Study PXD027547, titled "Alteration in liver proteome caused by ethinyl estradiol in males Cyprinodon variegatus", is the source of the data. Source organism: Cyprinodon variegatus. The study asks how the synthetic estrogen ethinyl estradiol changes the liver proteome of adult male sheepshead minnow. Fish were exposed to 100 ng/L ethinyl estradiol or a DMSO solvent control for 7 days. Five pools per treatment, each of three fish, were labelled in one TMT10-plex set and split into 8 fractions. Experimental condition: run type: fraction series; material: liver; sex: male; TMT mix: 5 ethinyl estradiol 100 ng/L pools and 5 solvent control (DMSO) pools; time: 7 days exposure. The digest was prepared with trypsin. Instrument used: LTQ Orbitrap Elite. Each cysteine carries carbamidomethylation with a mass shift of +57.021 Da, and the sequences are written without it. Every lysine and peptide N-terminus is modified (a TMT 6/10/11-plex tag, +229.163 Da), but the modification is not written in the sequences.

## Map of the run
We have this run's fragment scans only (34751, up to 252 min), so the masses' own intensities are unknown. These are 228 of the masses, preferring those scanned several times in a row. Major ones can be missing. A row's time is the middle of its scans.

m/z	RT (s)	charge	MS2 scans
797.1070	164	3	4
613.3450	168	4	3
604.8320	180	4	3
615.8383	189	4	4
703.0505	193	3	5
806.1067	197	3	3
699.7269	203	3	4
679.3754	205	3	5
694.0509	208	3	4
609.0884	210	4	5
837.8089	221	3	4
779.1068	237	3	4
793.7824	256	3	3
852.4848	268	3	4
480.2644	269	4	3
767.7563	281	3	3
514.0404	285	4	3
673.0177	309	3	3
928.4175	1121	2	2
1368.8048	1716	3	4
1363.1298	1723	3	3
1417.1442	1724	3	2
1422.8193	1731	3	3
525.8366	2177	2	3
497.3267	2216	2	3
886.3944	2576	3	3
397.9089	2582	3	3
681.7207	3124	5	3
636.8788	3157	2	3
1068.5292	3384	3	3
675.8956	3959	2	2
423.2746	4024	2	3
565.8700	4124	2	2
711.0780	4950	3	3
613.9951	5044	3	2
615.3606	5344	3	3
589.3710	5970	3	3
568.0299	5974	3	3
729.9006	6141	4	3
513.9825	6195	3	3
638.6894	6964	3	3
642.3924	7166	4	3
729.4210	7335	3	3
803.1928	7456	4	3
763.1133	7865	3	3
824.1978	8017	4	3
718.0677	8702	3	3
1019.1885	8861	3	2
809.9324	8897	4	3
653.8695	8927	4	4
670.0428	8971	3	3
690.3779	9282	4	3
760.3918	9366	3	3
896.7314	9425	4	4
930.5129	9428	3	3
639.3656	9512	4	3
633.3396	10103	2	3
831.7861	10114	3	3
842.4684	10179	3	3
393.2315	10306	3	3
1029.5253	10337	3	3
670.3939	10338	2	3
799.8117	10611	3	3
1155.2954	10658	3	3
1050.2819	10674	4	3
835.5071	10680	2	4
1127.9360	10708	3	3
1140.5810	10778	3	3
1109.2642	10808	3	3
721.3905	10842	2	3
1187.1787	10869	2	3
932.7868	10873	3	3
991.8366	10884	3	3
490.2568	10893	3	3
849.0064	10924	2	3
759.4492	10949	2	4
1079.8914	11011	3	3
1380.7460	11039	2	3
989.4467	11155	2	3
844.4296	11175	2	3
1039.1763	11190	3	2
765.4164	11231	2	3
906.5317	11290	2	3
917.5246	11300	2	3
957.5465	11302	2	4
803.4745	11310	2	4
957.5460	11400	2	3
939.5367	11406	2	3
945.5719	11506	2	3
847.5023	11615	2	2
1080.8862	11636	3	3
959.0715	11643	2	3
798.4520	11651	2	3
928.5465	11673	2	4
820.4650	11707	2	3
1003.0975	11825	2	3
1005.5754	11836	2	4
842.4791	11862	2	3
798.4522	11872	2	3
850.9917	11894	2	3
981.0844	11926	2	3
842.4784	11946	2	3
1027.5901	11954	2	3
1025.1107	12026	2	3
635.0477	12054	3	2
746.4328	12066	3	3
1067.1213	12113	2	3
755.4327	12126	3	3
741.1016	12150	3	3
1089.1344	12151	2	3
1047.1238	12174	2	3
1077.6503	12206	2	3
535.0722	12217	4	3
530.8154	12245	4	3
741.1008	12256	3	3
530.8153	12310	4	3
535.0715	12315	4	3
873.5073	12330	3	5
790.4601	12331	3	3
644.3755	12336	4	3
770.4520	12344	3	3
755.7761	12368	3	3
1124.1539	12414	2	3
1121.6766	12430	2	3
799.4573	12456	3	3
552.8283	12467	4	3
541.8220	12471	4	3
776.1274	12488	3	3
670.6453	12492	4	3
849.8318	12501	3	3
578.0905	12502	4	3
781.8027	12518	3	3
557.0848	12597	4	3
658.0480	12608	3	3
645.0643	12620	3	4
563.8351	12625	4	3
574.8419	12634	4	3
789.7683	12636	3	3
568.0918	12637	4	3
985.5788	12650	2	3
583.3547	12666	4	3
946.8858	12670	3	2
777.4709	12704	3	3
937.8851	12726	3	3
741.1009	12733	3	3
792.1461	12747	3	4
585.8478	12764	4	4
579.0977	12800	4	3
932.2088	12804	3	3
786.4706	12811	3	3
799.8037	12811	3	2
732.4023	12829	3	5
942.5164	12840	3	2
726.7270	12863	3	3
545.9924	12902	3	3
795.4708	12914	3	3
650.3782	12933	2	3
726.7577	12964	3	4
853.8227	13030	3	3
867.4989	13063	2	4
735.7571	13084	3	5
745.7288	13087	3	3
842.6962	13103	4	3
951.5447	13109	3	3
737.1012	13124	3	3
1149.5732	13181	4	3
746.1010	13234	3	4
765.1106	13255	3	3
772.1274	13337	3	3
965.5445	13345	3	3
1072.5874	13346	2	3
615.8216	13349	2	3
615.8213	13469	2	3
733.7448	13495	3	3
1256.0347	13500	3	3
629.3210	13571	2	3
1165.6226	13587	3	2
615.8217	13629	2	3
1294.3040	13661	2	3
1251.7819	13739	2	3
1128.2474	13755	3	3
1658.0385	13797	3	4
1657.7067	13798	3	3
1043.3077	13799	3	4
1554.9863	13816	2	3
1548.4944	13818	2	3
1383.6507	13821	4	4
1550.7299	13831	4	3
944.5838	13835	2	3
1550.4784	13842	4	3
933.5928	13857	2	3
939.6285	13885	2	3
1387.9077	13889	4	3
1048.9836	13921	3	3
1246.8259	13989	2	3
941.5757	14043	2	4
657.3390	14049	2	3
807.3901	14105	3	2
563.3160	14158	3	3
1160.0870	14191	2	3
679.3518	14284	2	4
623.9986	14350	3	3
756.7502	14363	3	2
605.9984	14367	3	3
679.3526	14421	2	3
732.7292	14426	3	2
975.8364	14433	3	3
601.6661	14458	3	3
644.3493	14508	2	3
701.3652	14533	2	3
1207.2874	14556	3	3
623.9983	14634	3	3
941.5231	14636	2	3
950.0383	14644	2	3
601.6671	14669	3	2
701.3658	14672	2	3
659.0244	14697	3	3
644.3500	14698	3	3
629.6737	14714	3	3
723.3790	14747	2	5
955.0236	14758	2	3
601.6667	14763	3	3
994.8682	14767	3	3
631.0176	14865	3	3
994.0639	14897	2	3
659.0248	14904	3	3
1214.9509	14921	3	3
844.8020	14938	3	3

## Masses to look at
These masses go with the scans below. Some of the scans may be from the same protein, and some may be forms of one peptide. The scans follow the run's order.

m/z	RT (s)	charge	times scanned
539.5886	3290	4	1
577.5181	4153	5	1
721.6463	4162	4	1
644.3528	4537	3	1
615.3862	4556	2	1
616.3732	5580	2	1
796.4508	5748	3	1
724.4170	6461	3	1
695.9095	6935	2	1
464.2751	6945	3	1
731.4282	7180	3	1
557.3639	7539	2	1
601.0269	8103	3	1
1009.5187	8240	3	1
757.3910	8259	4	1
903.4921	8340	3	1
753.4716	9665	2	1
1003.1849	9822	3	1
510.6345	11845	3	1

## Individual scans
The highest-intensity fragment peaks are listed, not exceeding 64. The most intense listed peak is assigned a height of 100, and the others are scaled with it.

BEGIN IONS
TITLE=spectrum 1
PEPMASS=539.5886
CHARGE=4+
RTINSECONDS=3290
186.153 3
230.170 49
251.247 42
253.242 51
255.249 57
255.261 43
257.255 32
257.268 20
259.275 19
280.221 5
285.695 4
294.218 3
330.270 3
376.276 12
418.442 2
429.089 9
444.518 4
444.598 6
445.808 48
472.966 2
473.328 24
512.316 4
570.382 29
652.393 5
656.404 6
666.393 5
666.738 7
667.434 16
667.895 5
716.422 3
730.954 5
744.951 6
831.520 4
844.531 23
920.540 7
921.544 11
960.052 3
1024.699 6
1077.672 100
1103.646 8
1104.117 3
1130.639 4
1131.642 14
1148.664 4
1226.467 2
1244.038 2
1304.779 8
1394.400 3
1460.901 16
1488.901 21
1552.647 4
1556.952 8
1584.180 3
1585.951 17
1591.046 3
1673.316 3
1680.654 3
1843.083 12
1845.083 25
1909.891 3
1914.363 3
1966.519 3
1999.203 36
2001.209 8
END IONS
Fragment ions:
y1+: 376.276
y2+: 473.328
y3+: 570.382
y3++: 285.695
y4+: 667.434
y5+: 1024.699
y8++: 656.404
b1++: 294.218
b4+: 844.531
b7+: 1131.642
b8+: 1488.901
b8++: 744.951
b9+: 1585.951
a7+: 1103.646
a8+: 1460.901
whole tag: 230.170
Proposed sequence: KAADTGEKPPPK
How sure: 99%
Lower-ranked matches: none close
From: Vasodilator-stimulated phosphoprotein (A0A3Q2DZZ7)

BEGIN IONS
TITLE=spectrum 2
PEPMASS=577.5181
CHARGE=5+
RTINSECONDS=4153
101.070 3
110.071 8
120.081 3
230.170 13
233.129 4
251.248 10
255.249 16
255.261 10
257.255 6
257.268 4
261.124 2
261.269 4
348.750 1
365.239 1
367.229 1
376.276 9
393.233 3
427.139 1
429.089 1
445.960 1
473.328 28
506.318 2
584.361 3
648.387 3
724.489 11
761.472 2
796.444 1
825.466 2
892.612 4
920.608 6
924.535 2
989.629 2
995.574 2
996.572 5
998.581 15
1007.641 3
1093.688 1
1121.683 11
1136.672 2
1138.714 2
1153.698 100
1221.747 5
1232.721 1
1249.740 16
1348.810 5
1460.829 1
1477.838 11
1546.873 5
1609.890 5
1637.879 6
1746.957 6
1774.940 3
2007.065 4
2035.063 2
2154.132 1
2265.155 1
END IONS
Fragment ions:
y1+: 376.276
y2+: 473.328
b1+: 367.229
b2+: 724.489
b4+: 920.608
b5+: 1007.641
b6+: 1121.683
b7+: 1249.740
b8+: 1348.810
b10+: 1637.879
b11+: 1774.940
b13+: 2035.063
y3-NH3+: 584.361
b5-H2O+: 989.629
b7-NH3+: 1232.721
b9-NH3+: 1460.829
b15-H2O+: 2265.155
a4+: 892.612
a6+: 1093.688
a7+: 1221.747
a10+: 1609.890
a11+: 1746.957
a13+: 2007.065
internal ECH: 427.139
imm Q: 101.070
imm H: 110.071
imm F: 120.081
whole tag: 230.170
Proposed sequence: HKPVSNQVECHPYFTQPK
How sure: 99%
Lower-ranked matches: none close
From: Aldo-keto reductase family 1 member D1 (A0A3Q2CBN5)

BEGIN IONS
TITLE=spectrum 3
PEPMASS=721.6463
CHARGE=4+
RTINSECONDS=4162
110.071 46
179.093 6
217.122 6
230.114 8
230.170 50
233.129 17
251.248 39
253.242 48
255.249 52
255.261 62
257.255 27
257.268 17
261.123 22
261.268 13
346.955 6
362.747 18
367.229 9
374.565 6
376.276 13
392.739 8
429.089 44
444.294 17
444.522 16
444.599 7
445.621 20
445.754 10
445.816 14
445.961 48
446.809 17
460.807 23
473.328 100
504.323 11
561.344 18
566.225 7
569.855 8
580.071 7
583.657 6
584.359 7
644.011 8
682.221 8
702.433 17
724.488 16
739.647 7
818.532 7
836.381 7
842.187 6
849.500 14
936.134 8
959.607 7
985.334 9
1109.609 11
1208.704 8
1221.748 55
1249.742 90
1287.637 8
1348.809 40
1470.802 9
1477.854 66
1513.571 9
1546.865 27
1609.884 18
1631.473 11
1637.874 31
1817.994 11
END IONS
Same neutral mass as scan 2, in a different charge state and at about the same time. Recurring here: that scan's b1+, b2+, b7+, b8+, b10+, y1+ and y2+.
Fragment ions:
y1+: 376.276
y2+: 473.328
y4+: 702.433
y5+: 849.500
y7+: 1109.609
b1+: 367.229
b2+: 724.488
b2++: 362.747
b4++: 460.807
b5++: 504.323
b6++: 561.344
b6+++: 374.565
b7+: 1249.742
b8+: 1348.809
b9+: 1477.854
b10+: 1637.874
y3-NH3+: 584.359
a7+: 1221.748
a10+: 1609.884
imm H: 110.071
whole tag: 230.170
Proposed sequence: HKPVSNQVECHPYFTQPK
How sure: 99%
Lower-ranked matches: none close
From: Aldo-keto reductase family 1 member D1 (A0A3Q2CBN5)

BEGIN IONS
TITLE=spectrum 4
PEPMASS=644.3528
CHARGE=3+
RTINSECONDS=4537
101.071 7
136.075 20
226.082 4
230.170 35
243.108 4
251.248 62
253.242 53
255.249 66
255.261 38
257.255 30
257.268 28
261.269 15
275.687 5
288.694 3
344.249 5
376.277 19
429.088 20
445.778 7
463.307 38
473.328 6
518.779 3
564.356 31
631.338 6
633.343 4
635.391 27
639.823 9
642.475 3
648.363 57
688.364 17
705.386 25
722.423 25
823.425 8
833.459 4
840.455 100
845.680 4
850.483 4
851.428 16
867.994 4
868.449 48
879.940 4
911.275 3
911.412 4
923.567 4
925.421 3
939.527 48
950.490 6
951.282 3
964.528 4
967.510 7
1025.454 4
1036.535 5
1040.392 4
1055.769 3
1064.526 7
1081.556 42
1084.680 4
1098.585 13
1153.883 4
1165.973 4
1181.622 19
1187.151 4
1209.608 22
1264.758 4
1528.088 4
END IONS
Fragment ions:
y1+: 376.277
y2+: 463.307
y3+: 564.356
y4+: 635.391
y5+: 722.423
y6+: 850.483
y7+: 964.528
b3+: 648.363
b4+: 705.386
b5+: 868.449
b6+: 967.510
b7+: 1081.556
b8+: 1209.608
y6-NH3+: 833.459
y10-H2O++: 633.343
b3-NH3+: 631.338
b4-NH3+: 688.364
b5-NH3+: 851.428
b6-NH3+: 950.490
b7-NH3+: 1064.526
b9-H2O++: 639.823
a5+: 840.455
a6+: 939.527
a8+: 1181.622
internal NQ: 243.108
imm Q: 101.071
imm Y: 136.075
whole tag: 230.170
Proposed sequence: RFDGYVNQSATSK
How sure: 99%
Lower-ranked matches: none close
From: Arachidonate--CoA ligase (A0A3Q2CUZ2)

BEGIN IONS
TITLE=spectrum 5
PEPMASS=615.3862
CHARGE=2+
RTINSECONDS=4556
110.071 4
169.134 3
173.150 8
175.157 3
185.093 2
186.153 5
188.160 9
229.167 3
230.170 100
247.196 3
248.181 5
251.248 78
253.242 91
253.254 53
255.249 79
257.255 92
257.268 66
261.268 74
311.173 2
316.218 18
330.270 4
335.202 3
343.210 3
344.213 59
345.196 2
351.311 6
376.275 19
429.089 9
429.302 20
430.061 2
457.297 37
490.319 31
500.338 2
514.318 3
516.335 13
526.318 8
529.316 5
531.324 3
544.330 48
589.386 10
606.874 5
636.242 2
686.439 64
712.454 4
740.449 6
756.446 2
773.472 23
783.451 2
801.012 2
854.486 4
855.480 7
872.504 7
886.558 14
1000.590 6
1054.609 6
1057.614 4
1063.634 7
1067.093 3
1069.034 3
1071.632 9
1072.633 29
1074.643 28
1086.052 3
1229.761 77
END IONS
Fragment ions:
y1+: 376.275
y2+: 490.319
y3+: 589.386
y4+: 686.439
y5+: 773.472
y6+: 886.558
b1+: 344.213
b2+: 457.297
b3+: 544.330
b5+: 740.449
b6+: 854.486
y5-NH3+: 756.446
b3-H2O+: 526.318
a1+: 316.218
a2+: 429.302
a3+: 516.335
a5+: 712.454
parent-NH3++: 606.874
parent+: 1229.761
internal PVN: 311.173
whole tag: 230.170
Proposed sequence: NLSPVNK
How sure: 99%
Lower-ranked matches: none close
From: Cytochrome c oxidase subunit 7B, mitochondrial (A0A3Q2CFT4)

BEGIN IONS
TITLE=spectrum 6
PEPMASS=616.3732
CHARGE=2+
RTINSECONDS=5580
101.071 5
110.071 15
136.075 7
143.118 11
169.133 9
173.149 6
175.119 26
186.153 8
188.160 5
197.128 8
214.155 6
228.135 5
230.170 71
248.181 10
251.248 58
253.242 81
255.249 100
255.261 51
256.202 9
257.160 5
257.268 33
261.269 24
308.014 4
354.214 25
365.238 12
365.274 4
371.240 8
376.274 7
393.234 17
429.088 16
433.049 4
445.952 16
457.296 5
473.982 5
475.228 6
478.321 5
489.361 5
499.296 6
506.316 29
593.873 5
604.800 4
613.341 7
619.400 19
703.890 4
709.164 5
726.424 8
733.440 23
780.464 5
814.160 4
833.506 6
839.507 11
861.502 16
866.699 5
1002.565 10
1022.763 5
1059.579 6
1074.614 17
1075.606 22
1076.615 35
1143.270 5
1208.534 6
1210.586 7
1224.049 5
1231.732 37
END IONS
Fragment ions:
y1+: 175.119
y3+: 371.240
y4+: 499.296
y5+: 613.341
y6+: 726.424
y7+: 839.507
b1+: 393.234
b2+: 506.316
b3+: 619.400
b4+: 733.440
b5+: 861.502
y2-NH3+: 257.160
y3-NH3+: 354.214
a1+: 365.238
a2+: 478.321
a5+: 833.506
parent+: 1231.732
imm Q: 101.071
imm Y: 136.075
whole tag: 230.170
Proposed sequence: YLLNQPVR
How sure: 99%
Lower-ranked matches: none close
From: Arachidonate--CoA ligase (A0A3Q2CUZ2)

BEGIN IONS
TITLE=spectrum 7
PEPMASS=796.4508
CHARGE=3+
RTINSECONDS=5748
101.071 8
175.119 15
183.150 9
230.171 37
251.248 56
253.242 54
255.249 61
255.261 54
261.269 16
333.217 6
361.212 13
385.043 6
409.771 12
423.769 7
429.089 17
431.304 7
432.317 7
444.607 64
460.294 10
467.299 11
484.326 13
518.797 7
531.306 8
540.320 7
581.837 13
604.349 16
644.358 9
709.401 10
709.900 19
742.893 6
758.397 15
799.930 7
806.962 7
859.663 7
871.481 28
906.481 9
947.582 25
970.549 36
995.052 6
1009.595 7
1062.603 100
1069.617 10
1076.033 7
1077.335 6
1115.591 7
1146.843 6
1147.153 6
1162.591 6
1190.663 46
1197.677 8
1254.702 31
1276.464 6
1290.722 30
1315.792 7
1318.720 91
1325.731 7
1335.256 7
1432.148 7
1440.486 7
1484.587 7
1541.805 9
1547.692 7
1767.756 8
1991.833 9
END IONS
Fragment ions:
y1+: 175.119
y4+: 484.326
y5+: 644.358
y6+: 758.397
y7+: 871.481
y8+: 970.549
y9+: 1069.617
y10+: 1197.677
y11+: 1325.731
y13+: 1541.805
b3++: 423.769
b4+: 947.582
b5+: 1062.603
b6+: 1190.663
b7+: 1318.720
b8++: 709.401
y4-NH3+: 467.299
b10-NH3++: 806.962
a7+: 1290.722
imm Q: 101.071
whole tag: 230.171
Proposed sequence: KMQTDQQVVINCPIVR
How sure: 98%
Lower-ranked matches: none close
From: Vasodilator-stimulated phosphoprotein (A0A3Q2DZZ7)

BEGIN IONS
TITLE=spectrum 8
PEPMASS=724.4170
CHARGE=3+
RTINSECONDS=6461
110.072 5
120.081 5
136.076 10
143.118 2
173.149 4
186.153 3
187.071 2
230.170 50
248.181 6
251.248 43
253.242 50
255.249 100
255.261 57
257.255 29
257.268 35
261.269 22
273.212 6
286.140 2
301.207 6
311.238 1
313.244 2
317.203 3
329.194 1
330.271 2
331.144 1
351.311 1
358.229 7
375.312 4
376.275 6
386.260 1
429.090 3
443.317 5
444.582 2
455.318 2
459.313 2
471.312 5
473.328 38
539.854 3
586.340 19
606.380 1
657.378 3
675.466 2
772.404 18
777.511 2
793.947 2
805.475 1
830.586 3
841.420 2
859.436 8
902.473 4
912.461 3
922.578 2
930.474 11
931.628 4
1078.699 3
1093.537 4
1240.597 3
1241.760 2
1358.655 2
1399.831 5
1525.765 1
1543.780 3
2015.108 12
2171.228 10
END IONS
Fragment ions:
y1+: 376.275
y2+: 473.328
y3+: 830.586
y4+: 931.628
y5+: 1078.699
y5++: 539.854
y6+: 1241.760
y8+: 1399.831
b1+: 301.207
b2+: 358.229
b3+: 471.312
b4+: 586.340
b5+: 657.378
b6+: 772.404
b7+: 859.436
b8+: 930.474
b9+: 1093.537
b10+: 1240.597
y2-H2O+: 455.318
b7-H2O+: 841.420
b8-H2O+: 912.461
a1+: 273.212
a3+: 443.317
a8+: 902.473
parent+: 2171.228
internal GLD: 286.140
internal FTK: 606.380
imm F: 120.081
imm Y: 136.076
whole tag: 230.170
Proposed sequence: AGLDADSAYFTKPK
How sure: 99%
Lower-ranked matches: none close
From: Dehydrogenase/reductase (SDR family) member 7 (A0A3Q2CKW9)

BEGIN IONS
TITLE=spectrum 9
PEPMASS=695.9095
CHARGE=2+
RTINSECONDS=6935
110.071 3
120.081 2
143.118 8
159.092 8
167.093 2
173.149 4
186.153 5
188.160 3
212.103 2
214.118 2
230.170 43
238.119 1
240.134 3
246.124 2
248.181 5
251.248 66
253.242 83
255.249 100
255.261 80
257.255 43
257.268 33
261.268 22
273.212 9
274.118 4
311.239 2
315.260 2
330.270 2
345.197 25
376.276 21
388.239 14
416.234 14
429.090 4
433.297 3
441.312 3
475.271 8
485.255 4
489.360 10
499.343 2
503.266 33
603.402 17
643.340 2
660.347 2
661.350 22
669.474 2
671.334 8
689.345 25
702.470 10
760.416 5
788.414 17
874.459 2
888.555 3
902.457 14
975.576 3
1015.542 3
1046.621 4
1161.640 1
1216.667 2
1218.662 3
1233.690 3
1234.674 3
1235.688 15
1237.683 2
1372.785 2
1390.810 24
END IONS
Fragment ions:
y1+: 376.276
y2+: 489.360
y3+: 603.402
y4+: 702.470
y5+: 888.555
y6+: 975.576
y7+: 1046.621
b1+: 345.197
b2+: 416.234
b3+: 503.266
b4+: 689.345
b5+: 788.414
b6+: 902.457
b7+: 1015.542
b3-H2O+: 485.255
b4-H2O+: 671.334
a2+: 388.239
a3+: 475.271
a4+: 661.350
a5+: 760.416
a6+: 874.459
parent+: 1390.810
imm W: 159.092
whole tag: 230.170
Proposed sequence: DASWVNLK
How sure: 99%
Lower-ranked matches: none close
From: Aldo-keto reductase family 1 member D1 (A0A3Q2CBN5)

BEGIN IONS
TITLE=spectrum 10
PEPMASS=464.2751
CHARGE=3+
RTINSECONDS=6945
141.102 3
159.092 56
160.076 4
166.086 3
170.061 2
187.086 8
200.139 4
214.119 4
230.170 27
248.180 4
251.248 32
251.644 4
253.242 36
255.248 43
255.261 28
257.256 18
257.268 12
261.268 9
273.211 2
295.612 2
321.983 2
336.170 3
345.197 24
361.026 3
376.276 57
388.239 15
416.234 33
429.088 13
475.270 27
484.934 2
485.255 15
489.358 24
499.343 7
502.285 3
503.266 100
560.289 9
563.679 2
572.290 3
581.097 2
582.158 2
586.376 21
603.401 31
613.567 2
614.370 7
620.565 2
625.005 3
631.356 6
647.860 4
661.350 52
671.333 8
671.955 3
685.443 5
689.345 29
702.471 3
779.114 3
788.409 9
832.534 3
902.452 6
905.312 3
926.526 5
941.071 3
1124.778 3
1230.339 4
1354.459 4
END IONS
The same neutral mass as scan 9, at another charge and at about the same time. The peaks in common include that scan's b3+, b4+, b5+, b6+, y1+, y2+, y3+ and y4+.
Fragment ions:
y1+: 376.276
y2+: 489.358
y3+: 603.401
y4+: 702.471
b1+: 345.197
b2+: 416.234
b3+: 503.266
b4+: 689.345
b5+: 788.409
b6+: 902.452
y3-NH3+: 586.376
y4-NH3+: 685.443
b3-H2O+: 485.255
b4-H2O+: 671.333
a2+: 388.239
a3+: 475.270
a4+: 661.350
internal VN: 214.119
imm W: 159.092
whole tag: 230.170
Proposed sequence: DASWVNLK
How sure: 99%
Lower-ranked matches: none close
From: Aldo-keto reductase family 1 member D1 (A0A3Q2CBN5)

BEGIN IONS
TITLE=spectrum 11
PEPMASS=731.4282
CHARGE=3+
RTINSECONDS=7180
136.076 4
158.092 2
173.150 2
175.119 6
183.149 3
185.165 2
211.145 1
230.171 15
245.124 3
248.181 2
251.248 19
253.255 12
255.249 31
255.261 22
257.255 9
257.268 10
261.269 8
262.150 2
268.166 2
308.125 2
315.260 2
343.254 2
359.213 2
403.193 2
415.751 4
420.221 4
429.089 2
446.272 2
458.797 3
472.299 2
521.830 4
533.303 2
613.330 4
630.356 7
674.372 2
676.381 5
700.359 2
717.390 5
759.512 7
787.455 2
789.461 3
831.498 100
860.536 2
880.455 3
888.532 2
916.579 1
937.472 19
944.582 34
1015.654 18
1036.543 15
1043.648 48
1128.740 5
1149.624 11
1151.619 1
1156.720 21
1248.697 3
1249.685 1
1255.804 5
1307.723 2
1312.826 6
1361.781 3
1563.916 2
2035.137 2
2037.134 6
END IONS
Fragment ions:
y1+: 175.119
y2+: 262.150
y4+: 420.221
y5+: 533.303
y6+: 630.356
y7+: 717.390
y8+: 880.455
y9+: 937.472
y10+: 1036.543
y11+: 1149.624
y12+: 1248.697
y13+: 1361.781
b1+: 359.213
b3+: 831.498
b4+: 944.582
b5+: 1043.648
b7+: 1255.804
b8+: 1312.826
y1-NH3+: 158.092
y2-NH3+: 245.124
y4-NH3+: 403.193
y6-NH3+: 613.330
y7-NH3+: 700.359
a5+: 1015.654
internal PL-CO: 183.149
internal PL: 211.145
internal PLG: 268.166
internal GYS: 308.125
imm Y: 136.076
whole tag: 230.171
Proposed sequence: EKDIVIVGYSPLGTSR
How sure: 99%
Lower-ranked matches: none close
From: Aldo-keto reductase family 1 member D1 (A0A3Q2CBN5)

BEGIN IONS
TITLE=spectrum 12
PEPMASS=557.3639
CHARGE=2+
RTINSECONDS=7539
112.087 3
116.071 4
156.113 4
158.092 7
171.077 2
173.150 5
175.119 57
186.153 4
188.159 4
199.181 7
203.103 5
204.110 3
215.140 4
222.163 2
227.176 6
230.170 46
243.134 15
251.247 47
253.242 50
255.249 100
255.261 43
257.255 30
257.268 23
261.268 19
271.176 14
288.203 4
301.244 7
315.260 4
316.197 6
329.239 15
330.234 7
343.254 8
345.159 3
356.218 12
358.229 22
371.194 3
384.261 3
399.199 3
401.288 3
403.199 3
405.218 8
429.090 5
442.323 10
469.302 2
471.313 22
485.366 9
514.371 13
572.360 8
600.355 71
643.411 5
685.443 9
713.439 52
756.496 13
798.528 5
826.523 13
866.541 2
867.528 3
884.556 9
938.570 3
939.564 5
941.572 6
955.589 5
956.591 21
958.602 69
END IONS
Fragment ions:
y1+: 175.119
y2+: 288.203
y3+: 401.288
y4+: 514.371
y5+: 643.411
y6+: 756.496
b1+: 358.229
b2+: 471.313
b3+: 600.355
b4+: 713.439
b5+: 826.523
y1-NH3+: 158.092
y2-NH3+: 271.176
y3-NH3+: 384.261
a1+: 330.234
a3+: 572.360
a4+: 685.443
a5+: 798.528
internal LEL: 356.218
internal LELL: 469.302
imm R-NH3: 112.087
whole tag: 230.170
Proposed sequence: QLELLLR
How sure: 90%
Lower-ranked matches: none close
From: a variant or close relative of Aldo-keto reductase family 1 member D1 (A0A3Q2CBN5)

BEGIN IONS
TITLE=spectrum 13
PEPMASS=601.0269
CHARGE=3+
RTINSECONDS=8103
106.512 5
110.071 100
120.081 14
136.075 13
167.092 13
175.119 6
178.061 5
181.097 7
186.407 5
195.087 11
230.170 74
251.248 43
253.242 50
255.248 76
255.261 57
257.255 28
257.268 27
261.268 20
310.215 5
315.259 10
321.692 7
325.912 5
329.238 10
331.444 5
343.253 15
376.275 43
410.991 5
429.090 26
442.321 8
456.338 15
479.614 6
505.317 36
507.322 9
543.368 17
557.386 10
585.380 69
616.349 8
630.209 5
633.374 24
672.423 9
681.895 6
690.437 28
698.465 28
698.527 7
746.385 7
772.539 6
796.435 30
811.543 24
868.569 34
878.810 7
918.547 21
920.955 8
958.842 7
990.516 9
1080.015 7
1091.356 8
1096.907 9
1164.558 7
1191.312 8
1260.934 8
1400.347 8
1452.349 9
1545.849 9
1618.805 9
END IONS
Fragment ions:
y1+: 376.275
y2+: 505.317
y3+: 633.374
y4+: 796.435
y6+: 990.516
b1+: 343.253
b2+: 456.338
b3+: 585.380
b4+: 698.465
b5+: 811.543
b6+: 868.569
y3-NH3+: 616.349
a1+: 315.259
a3+: 557.386
imm H: 110.071
imm Y: 136.075
whole tag: 230.170
Proposed sequence: LLEILGHYQEK
How sure: 99%
Lower-ranked matches: none close
From: Probable ATP-dependent RNA helicase DDX46 (A0A3Q2DJ62)

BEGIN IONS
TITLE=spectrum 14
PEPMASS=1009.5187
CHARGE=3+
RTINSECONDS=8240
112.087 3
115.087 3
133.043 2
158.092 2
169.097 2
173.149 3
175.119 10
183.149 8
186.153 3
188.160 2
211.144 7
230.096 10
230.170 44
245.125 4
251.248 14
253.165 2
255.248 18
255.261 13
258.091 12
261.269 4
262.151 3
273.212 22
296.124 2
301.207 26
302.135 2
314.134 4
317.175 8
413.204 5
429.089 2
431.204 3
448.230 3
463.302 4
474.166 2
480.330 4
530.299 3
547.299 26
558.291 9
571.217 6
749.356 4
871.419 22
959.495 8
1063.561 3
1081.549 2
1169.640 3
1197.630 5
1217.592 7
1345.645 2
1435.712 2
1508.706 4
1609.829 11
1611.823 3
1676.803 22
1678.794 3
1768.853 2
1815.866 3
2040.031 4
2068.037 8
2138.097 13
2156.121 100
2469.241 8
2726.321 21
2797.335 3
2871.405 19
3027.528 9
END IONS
Fragment ions:
y1+: 175.119
y2+: 262.151
y3+: 448.230
y4+: 547.299
y6+: 749.356
y8+: 959.495
y11+: 1217.592
y12+: 1345.645
y13+: 1508.706
y15+: 1676.803
y19+: 2156.121
y22+: 2469.241
y24+: 2726.321
b1+: 301.207
b3+: 558.291
b6+: 871.419
b8+: 1081.549
b17+: 2068.037
y1-NH3+: 158.092
y2-NH3+: 245.125
y3-NH3+: 431.204
y16-NH3+: 1815.866
y19-H2O+: 2138.097
a1+: 273.212
a3+: 530.299
internal PA: 169.097
internal PI-CO: 183.149
internal PI: 211.144
internal PC-CO: 230.096
internal PC: 258.091
internal PTD-H2O: 296.124
internal SDV: 302.135
internal PTD: 314.134
internal PISD: 413.204
internal CPTD: 474.166
internal PILR: 480.330
internal PCPTD: 571.217
imm R-NH3: 112.087
imm C(cam): 133.043
whole tag: 230.170
Proposed sequence: APCPTDPILRPAYQGSNPISDVWSR
How sure: 99%
Lower-ranked matches: none close
From: Hydroxyacid-oxoacid transhydrogenase, mitochondrial (A0A3Q2EES6)

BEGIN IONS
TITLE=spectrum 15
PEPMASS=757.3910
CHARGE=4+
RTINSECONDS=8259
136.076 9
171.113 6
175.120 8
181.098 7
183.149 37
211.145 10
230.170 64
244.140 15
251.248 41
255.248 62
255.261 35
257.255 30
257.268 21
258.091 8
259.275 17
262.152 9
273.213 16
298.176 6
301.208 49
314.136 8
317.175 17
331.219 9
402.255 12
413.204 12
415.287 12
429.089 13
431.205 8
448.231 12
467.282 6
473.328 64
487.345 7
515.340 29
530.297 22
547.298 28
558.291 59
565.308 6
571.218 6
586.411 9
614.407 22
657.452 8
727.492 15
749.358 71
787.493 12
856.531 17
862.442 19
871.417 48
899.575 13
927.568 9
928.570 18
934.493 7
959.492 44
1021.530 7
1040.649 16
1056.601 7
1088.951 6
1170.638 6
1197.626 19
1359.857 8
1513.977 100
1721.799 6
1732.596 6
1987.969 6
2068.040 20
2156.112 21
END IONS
The same neutral mass as scan 14, at another charge and at about the same time. The peaks in common include that scan's b17+, y1+, y2+, y3+, y4+, y6+, y8+ and y19+.
Fragment ions:
y1+: 175.120
y2+: 262.152
y3+: 448.231
y4+: 547.298
y6+: 749.358
y7+: 862.442
y8+: 959.492
y19+: 2156.112
b1+: 301.208
b3+: 558.291
b6+: 871.417
b17+: 2068.040
y2-H2O+: 244.140
y3-NH3+: 431.205
y18-NH3++: 1021.530
a1+: 273.213
a3+: 530.297
internal PIS: 298.176
internal PTD: 314.136
internal PISD: 413.204
internal PCPTD: 571.218
imm Y: 136.076
whole tag: 230.170
Proposed sequence: APCPTDPILRPAYQGSNPISDVWSR
How sure: 90%
Lower-ranked matches: none close
From: Hydroxyacid-oxoacid transhydrogenase, mitochondrial (A0A3Q2EES6)

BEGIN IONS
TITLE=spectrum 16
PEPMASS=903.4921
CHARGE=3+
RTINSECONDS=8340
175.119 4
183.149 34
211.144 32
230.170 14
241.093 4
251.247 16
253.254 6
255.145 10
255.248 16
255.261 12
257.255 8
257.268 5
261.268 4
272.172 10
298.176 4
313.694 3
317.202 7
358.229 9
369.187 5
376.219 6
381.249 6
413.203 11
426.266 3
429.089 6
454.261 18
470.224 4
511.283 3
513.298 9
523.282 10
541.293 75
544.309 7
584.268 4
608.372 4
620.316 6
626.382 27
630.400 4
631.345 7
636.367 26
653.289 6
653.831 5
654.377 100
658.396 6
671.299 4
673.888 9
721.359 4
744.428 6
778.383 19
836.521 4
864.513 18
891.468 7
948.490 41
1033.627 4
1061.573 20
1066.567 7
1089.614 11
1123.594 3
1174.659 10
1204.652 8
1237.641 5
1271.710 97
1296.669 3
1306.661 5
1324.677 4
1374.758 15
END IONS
Fragment ions:
y1+: 175.119
y2+: 272.172
y5+: 620.316
y6+: 721.359
y7+: 778.383
y8+: 891.468
y9+: 948.490
y10+: 1061.573
y11+: 1174.659
y12+: 1271.710
b1+: 317.202
b2+: 454.261
b3+: 541.293
b4+: 654.377
b5++: 376.219
b6+: 864.513
b8+: 1066.567
b9+: 1123.594
b10+: 1237.641
b11+: 1324.677
y2-NH3+: 255.145
y3-NH3+: 369.187
b3-H2O+: 523.282
b11-H2O+: 1306.661
b11-H2O++: 653.831
a2+: 426.266
a3+: 513.298
a4+: 626.382
a6+: 836.521
a11+: 1296.669
internal IP-CO: 183.149
internal IP: 211.144
internal SIP: 298.176
internal PLIG: 381.249
internal PLSD: 413.203
internal PLSDG: 470.224
internal PLSDGN: 584.268
whole tag: 230.170
Proposed sequence: SHSIPLSDGNSIPLIGLGTYANPR
How sure: 99%
Lower-ranked matches: none close
From: Aldo-keto reductase family 1 member D1 (A0A3Q2CBN5)

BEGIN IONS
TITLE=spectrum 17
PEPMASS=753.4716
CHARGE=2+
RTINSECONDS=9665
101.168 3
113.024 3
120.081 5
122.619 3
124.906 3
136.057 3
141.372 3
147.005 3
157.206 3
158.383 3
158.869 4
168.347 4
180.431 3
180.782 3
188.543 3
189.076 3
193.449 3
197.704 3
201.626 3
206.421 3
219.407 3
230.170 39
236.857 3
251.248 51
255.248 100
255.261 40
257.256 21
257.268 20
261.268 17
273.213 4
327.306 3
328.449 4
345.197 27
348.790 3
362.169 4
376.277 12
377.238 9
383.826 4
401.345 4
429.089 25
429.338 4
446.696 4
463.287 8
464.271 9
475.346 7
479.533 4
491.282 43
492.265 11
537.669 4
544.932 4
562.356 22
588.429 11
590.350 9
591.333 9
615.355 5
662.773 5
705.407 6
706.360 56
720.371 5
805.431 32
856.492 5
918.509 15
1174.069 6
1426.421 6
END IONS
Fragment ions:
y1+: 376.277
y2+: 475.346
y3+: 588.429
b1+: 345.197
b2+: 492.265
b3+: 591.333
b4+: 706.360
b5+: 805.431
b6+: 918.509
a2+: 464.271
internal FVD: 362.169
imm F: 120.081
whole tag: 230.170
Proposed sequence: DFVDVILVK
How sure: 99%
Lower-ranked matches: none close
From: StAR related lipid transfer domain containing 5 (A0A3Q2GLW4)

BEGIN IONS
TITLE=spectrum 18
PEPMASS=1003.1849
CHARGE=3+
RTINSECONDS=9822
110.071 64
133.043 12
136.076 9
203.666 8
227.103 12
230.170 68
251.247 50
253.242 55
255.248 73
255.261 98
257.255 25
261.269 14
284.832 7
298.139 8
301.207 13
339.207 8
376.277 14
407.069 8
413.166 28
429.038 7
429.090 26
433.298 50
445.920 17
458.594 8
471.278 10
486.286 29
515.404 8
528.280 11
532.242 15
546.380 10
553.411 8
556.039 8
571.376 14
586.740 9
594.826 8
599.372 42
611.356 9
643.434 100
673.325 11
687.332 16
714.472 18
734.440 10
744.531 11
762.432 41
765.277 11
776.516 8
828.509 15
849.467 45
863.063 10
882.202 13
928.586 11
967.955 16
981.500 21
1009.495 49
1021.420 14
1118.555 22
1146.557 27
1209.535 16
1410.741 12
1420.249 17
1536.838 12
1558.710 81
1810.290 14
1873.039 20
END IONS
Fragment ions:
y1+: 376.277
y2+: 433.298
y3+: 546.380
y4+: 643.434
y5+: 714.472
y6+: 828.509
b1+: 301.207
b3+: 486.286
b4+: 599.372
b5+: 762.432
b6+: 849.467
b7+: 1009.495
b8+: 1146.557
b12+: 1558.710
a4+: 571.376
a5+: 734.440
a7+: 981.500
a8+: 1118.555
internal PE: 227.103
internal PEA: 298.139
internal PEAD: 413.166
imm H: 110.071
imm C(cam): 133.043
imm Y: 136.076
whole tag: 230.170
Proposed sequence: AANLYSCHPEADFLDFVNAPIGK
How sure: 99%
Lower-ranked matches: none close
From: Hydroxyacid-oxoacid transhydrogenase, mitochondrial (A0A3Q2EES6)

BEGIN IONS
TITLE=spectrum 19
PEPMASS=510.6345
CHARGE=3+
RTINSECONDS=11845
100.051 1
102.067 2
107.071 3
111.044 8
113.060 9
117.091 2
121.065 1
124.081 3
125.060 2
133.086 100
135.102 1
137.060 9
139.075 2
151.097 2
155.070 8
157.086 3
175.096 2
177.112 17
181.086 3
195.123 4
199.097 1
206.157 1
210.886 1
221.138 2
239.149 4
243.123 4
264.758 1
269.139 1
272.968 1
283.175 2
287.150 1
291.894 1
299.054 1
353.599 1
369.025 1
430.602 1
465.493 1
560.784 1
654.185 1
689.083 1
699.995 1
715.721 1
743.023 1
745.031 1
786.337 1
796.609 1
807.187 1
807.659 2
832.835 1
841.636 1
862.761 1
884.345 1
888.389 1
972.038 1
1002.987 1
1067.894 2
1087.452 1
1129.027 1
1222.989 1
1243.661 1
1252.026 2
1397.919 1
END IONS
Fragment ions: no ion series assigned
Proposed sequence: no confident match

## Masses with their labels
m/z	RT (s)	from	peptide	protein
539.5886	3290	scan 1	KAADTGEKPPPK	Vasodilator-stimulated phosphoprotein (A0A3Q2DZZ7)
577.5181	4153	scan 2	HKPVSNQVECHPYFTQPK	Aldo-keto reductase family 1 member D1 (A0A3Q2CBN5)
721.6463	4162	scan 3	HKPVSNQVECHPYFTQPK	Aldo-keto reductase family 1 member D1 (A0A3Q2CBN5)
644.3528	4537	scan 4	RFDGYVNQSATSK	Arachidonate--CoA ligase (A0A3Q2CUZ2)
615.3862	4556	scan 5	NLSPVNK	Cytochrome c oxidase subunit 7B, mitochondrial (A0A3Q2CFT4)
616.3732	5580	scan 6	YLLNQPVR	Arachidonate--CoA ligase (A0A3Q2CUZ2)
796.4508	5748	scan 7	KMQTDQQVVINCPIVR	Vasodilator-stimulated phosphoprotein (A0A3Q2DZZ7)
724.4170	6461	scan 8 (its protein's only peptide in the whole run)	AGLDADSAYFTKPK	Dehydrogenase/reductase (SDR family) member 7 (A0A3Q2CKW9) (rests on one peptide)
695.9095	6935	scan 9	DASWVNLK	Aldo-keto reductase family 1 member D1 (A0A3Q2CBN5)
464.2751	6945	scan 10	DASWVNLK	Aldo-keto reductase family 1 member D1 (A0A3Q2CBN5)
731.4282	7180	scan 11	EKDIVIVGYSPLGTSR	Aldo-keto reductase family 1 member D1 (A0A3Q2CBN5)
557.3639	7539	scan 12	QLELLLR	a variant or close relative of Aldo-keto reductase family 1 member D1 (A0A3Q2CBN5)
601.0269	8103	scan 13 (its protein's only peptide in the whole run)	LLEILGHYQEK	Probable ATP-dependent RNA helicase DDX46 (A0A3Q2DJ62) (rests on one peptide)
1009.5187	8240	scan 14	APCPTDPILRPAYQGSNPISDVWSR	Hydroxyacid-oxoacid transhydrogenase, mitochondrial (A0A3Q2EES6)
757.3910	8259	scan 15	APCPTDPILRPAYQGSNPISDVWSR	Hydroxyacid-oxoacid transhydrogenase, mitochondrial (A0A3Q2EES6)
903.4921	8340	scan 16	SHSIPLSDGNSIPLIGLGTYANPR	Aldo-keto reductase family 1 member D1 (A0A3Q2CBN5)
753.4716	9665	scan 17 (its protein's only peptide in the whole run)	DFVDVILVK	StAR related lipid transfer domain containing 5 (A0A3Q2GLW4) (rests on one peptide)
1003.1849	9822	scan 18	AANLYSCHPEADFLDFVNAPIGK	Hydroxyacid-oxoacid transhydrogenase, mitochondrial (A0A3Q2EES6)
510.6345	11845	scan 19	unassigned	-

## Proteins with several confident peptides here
- Scans 1 and 7: 2 peptides of Vasodilator-stimulated phosphoprotein (A0A3Q2DZZ7). These scans cover residues 53-68 and 308-319 of its 418 residues.
- Scans 2, 3, 9, 10, 11, 12 and 16: 5 peptides of Aldo-keto reductase family 1 member D1 (A0A3Q2CBN5) or of its close relatives.
- Scans 4 and 6: 2 peptides of Arachidonate--CoA ligase (A0A3Q2CUZ2). These scans cover residues 340-347 and 459-471 of its 643 residues.
- Scans 14, 15 and 18: 2 peptides of Hydroxyacid-oxoacid transhydrogenase, mitochondrial (A0A3Q2EES6). These scans cover residues 100-122 and 212-236 of its 419 residues.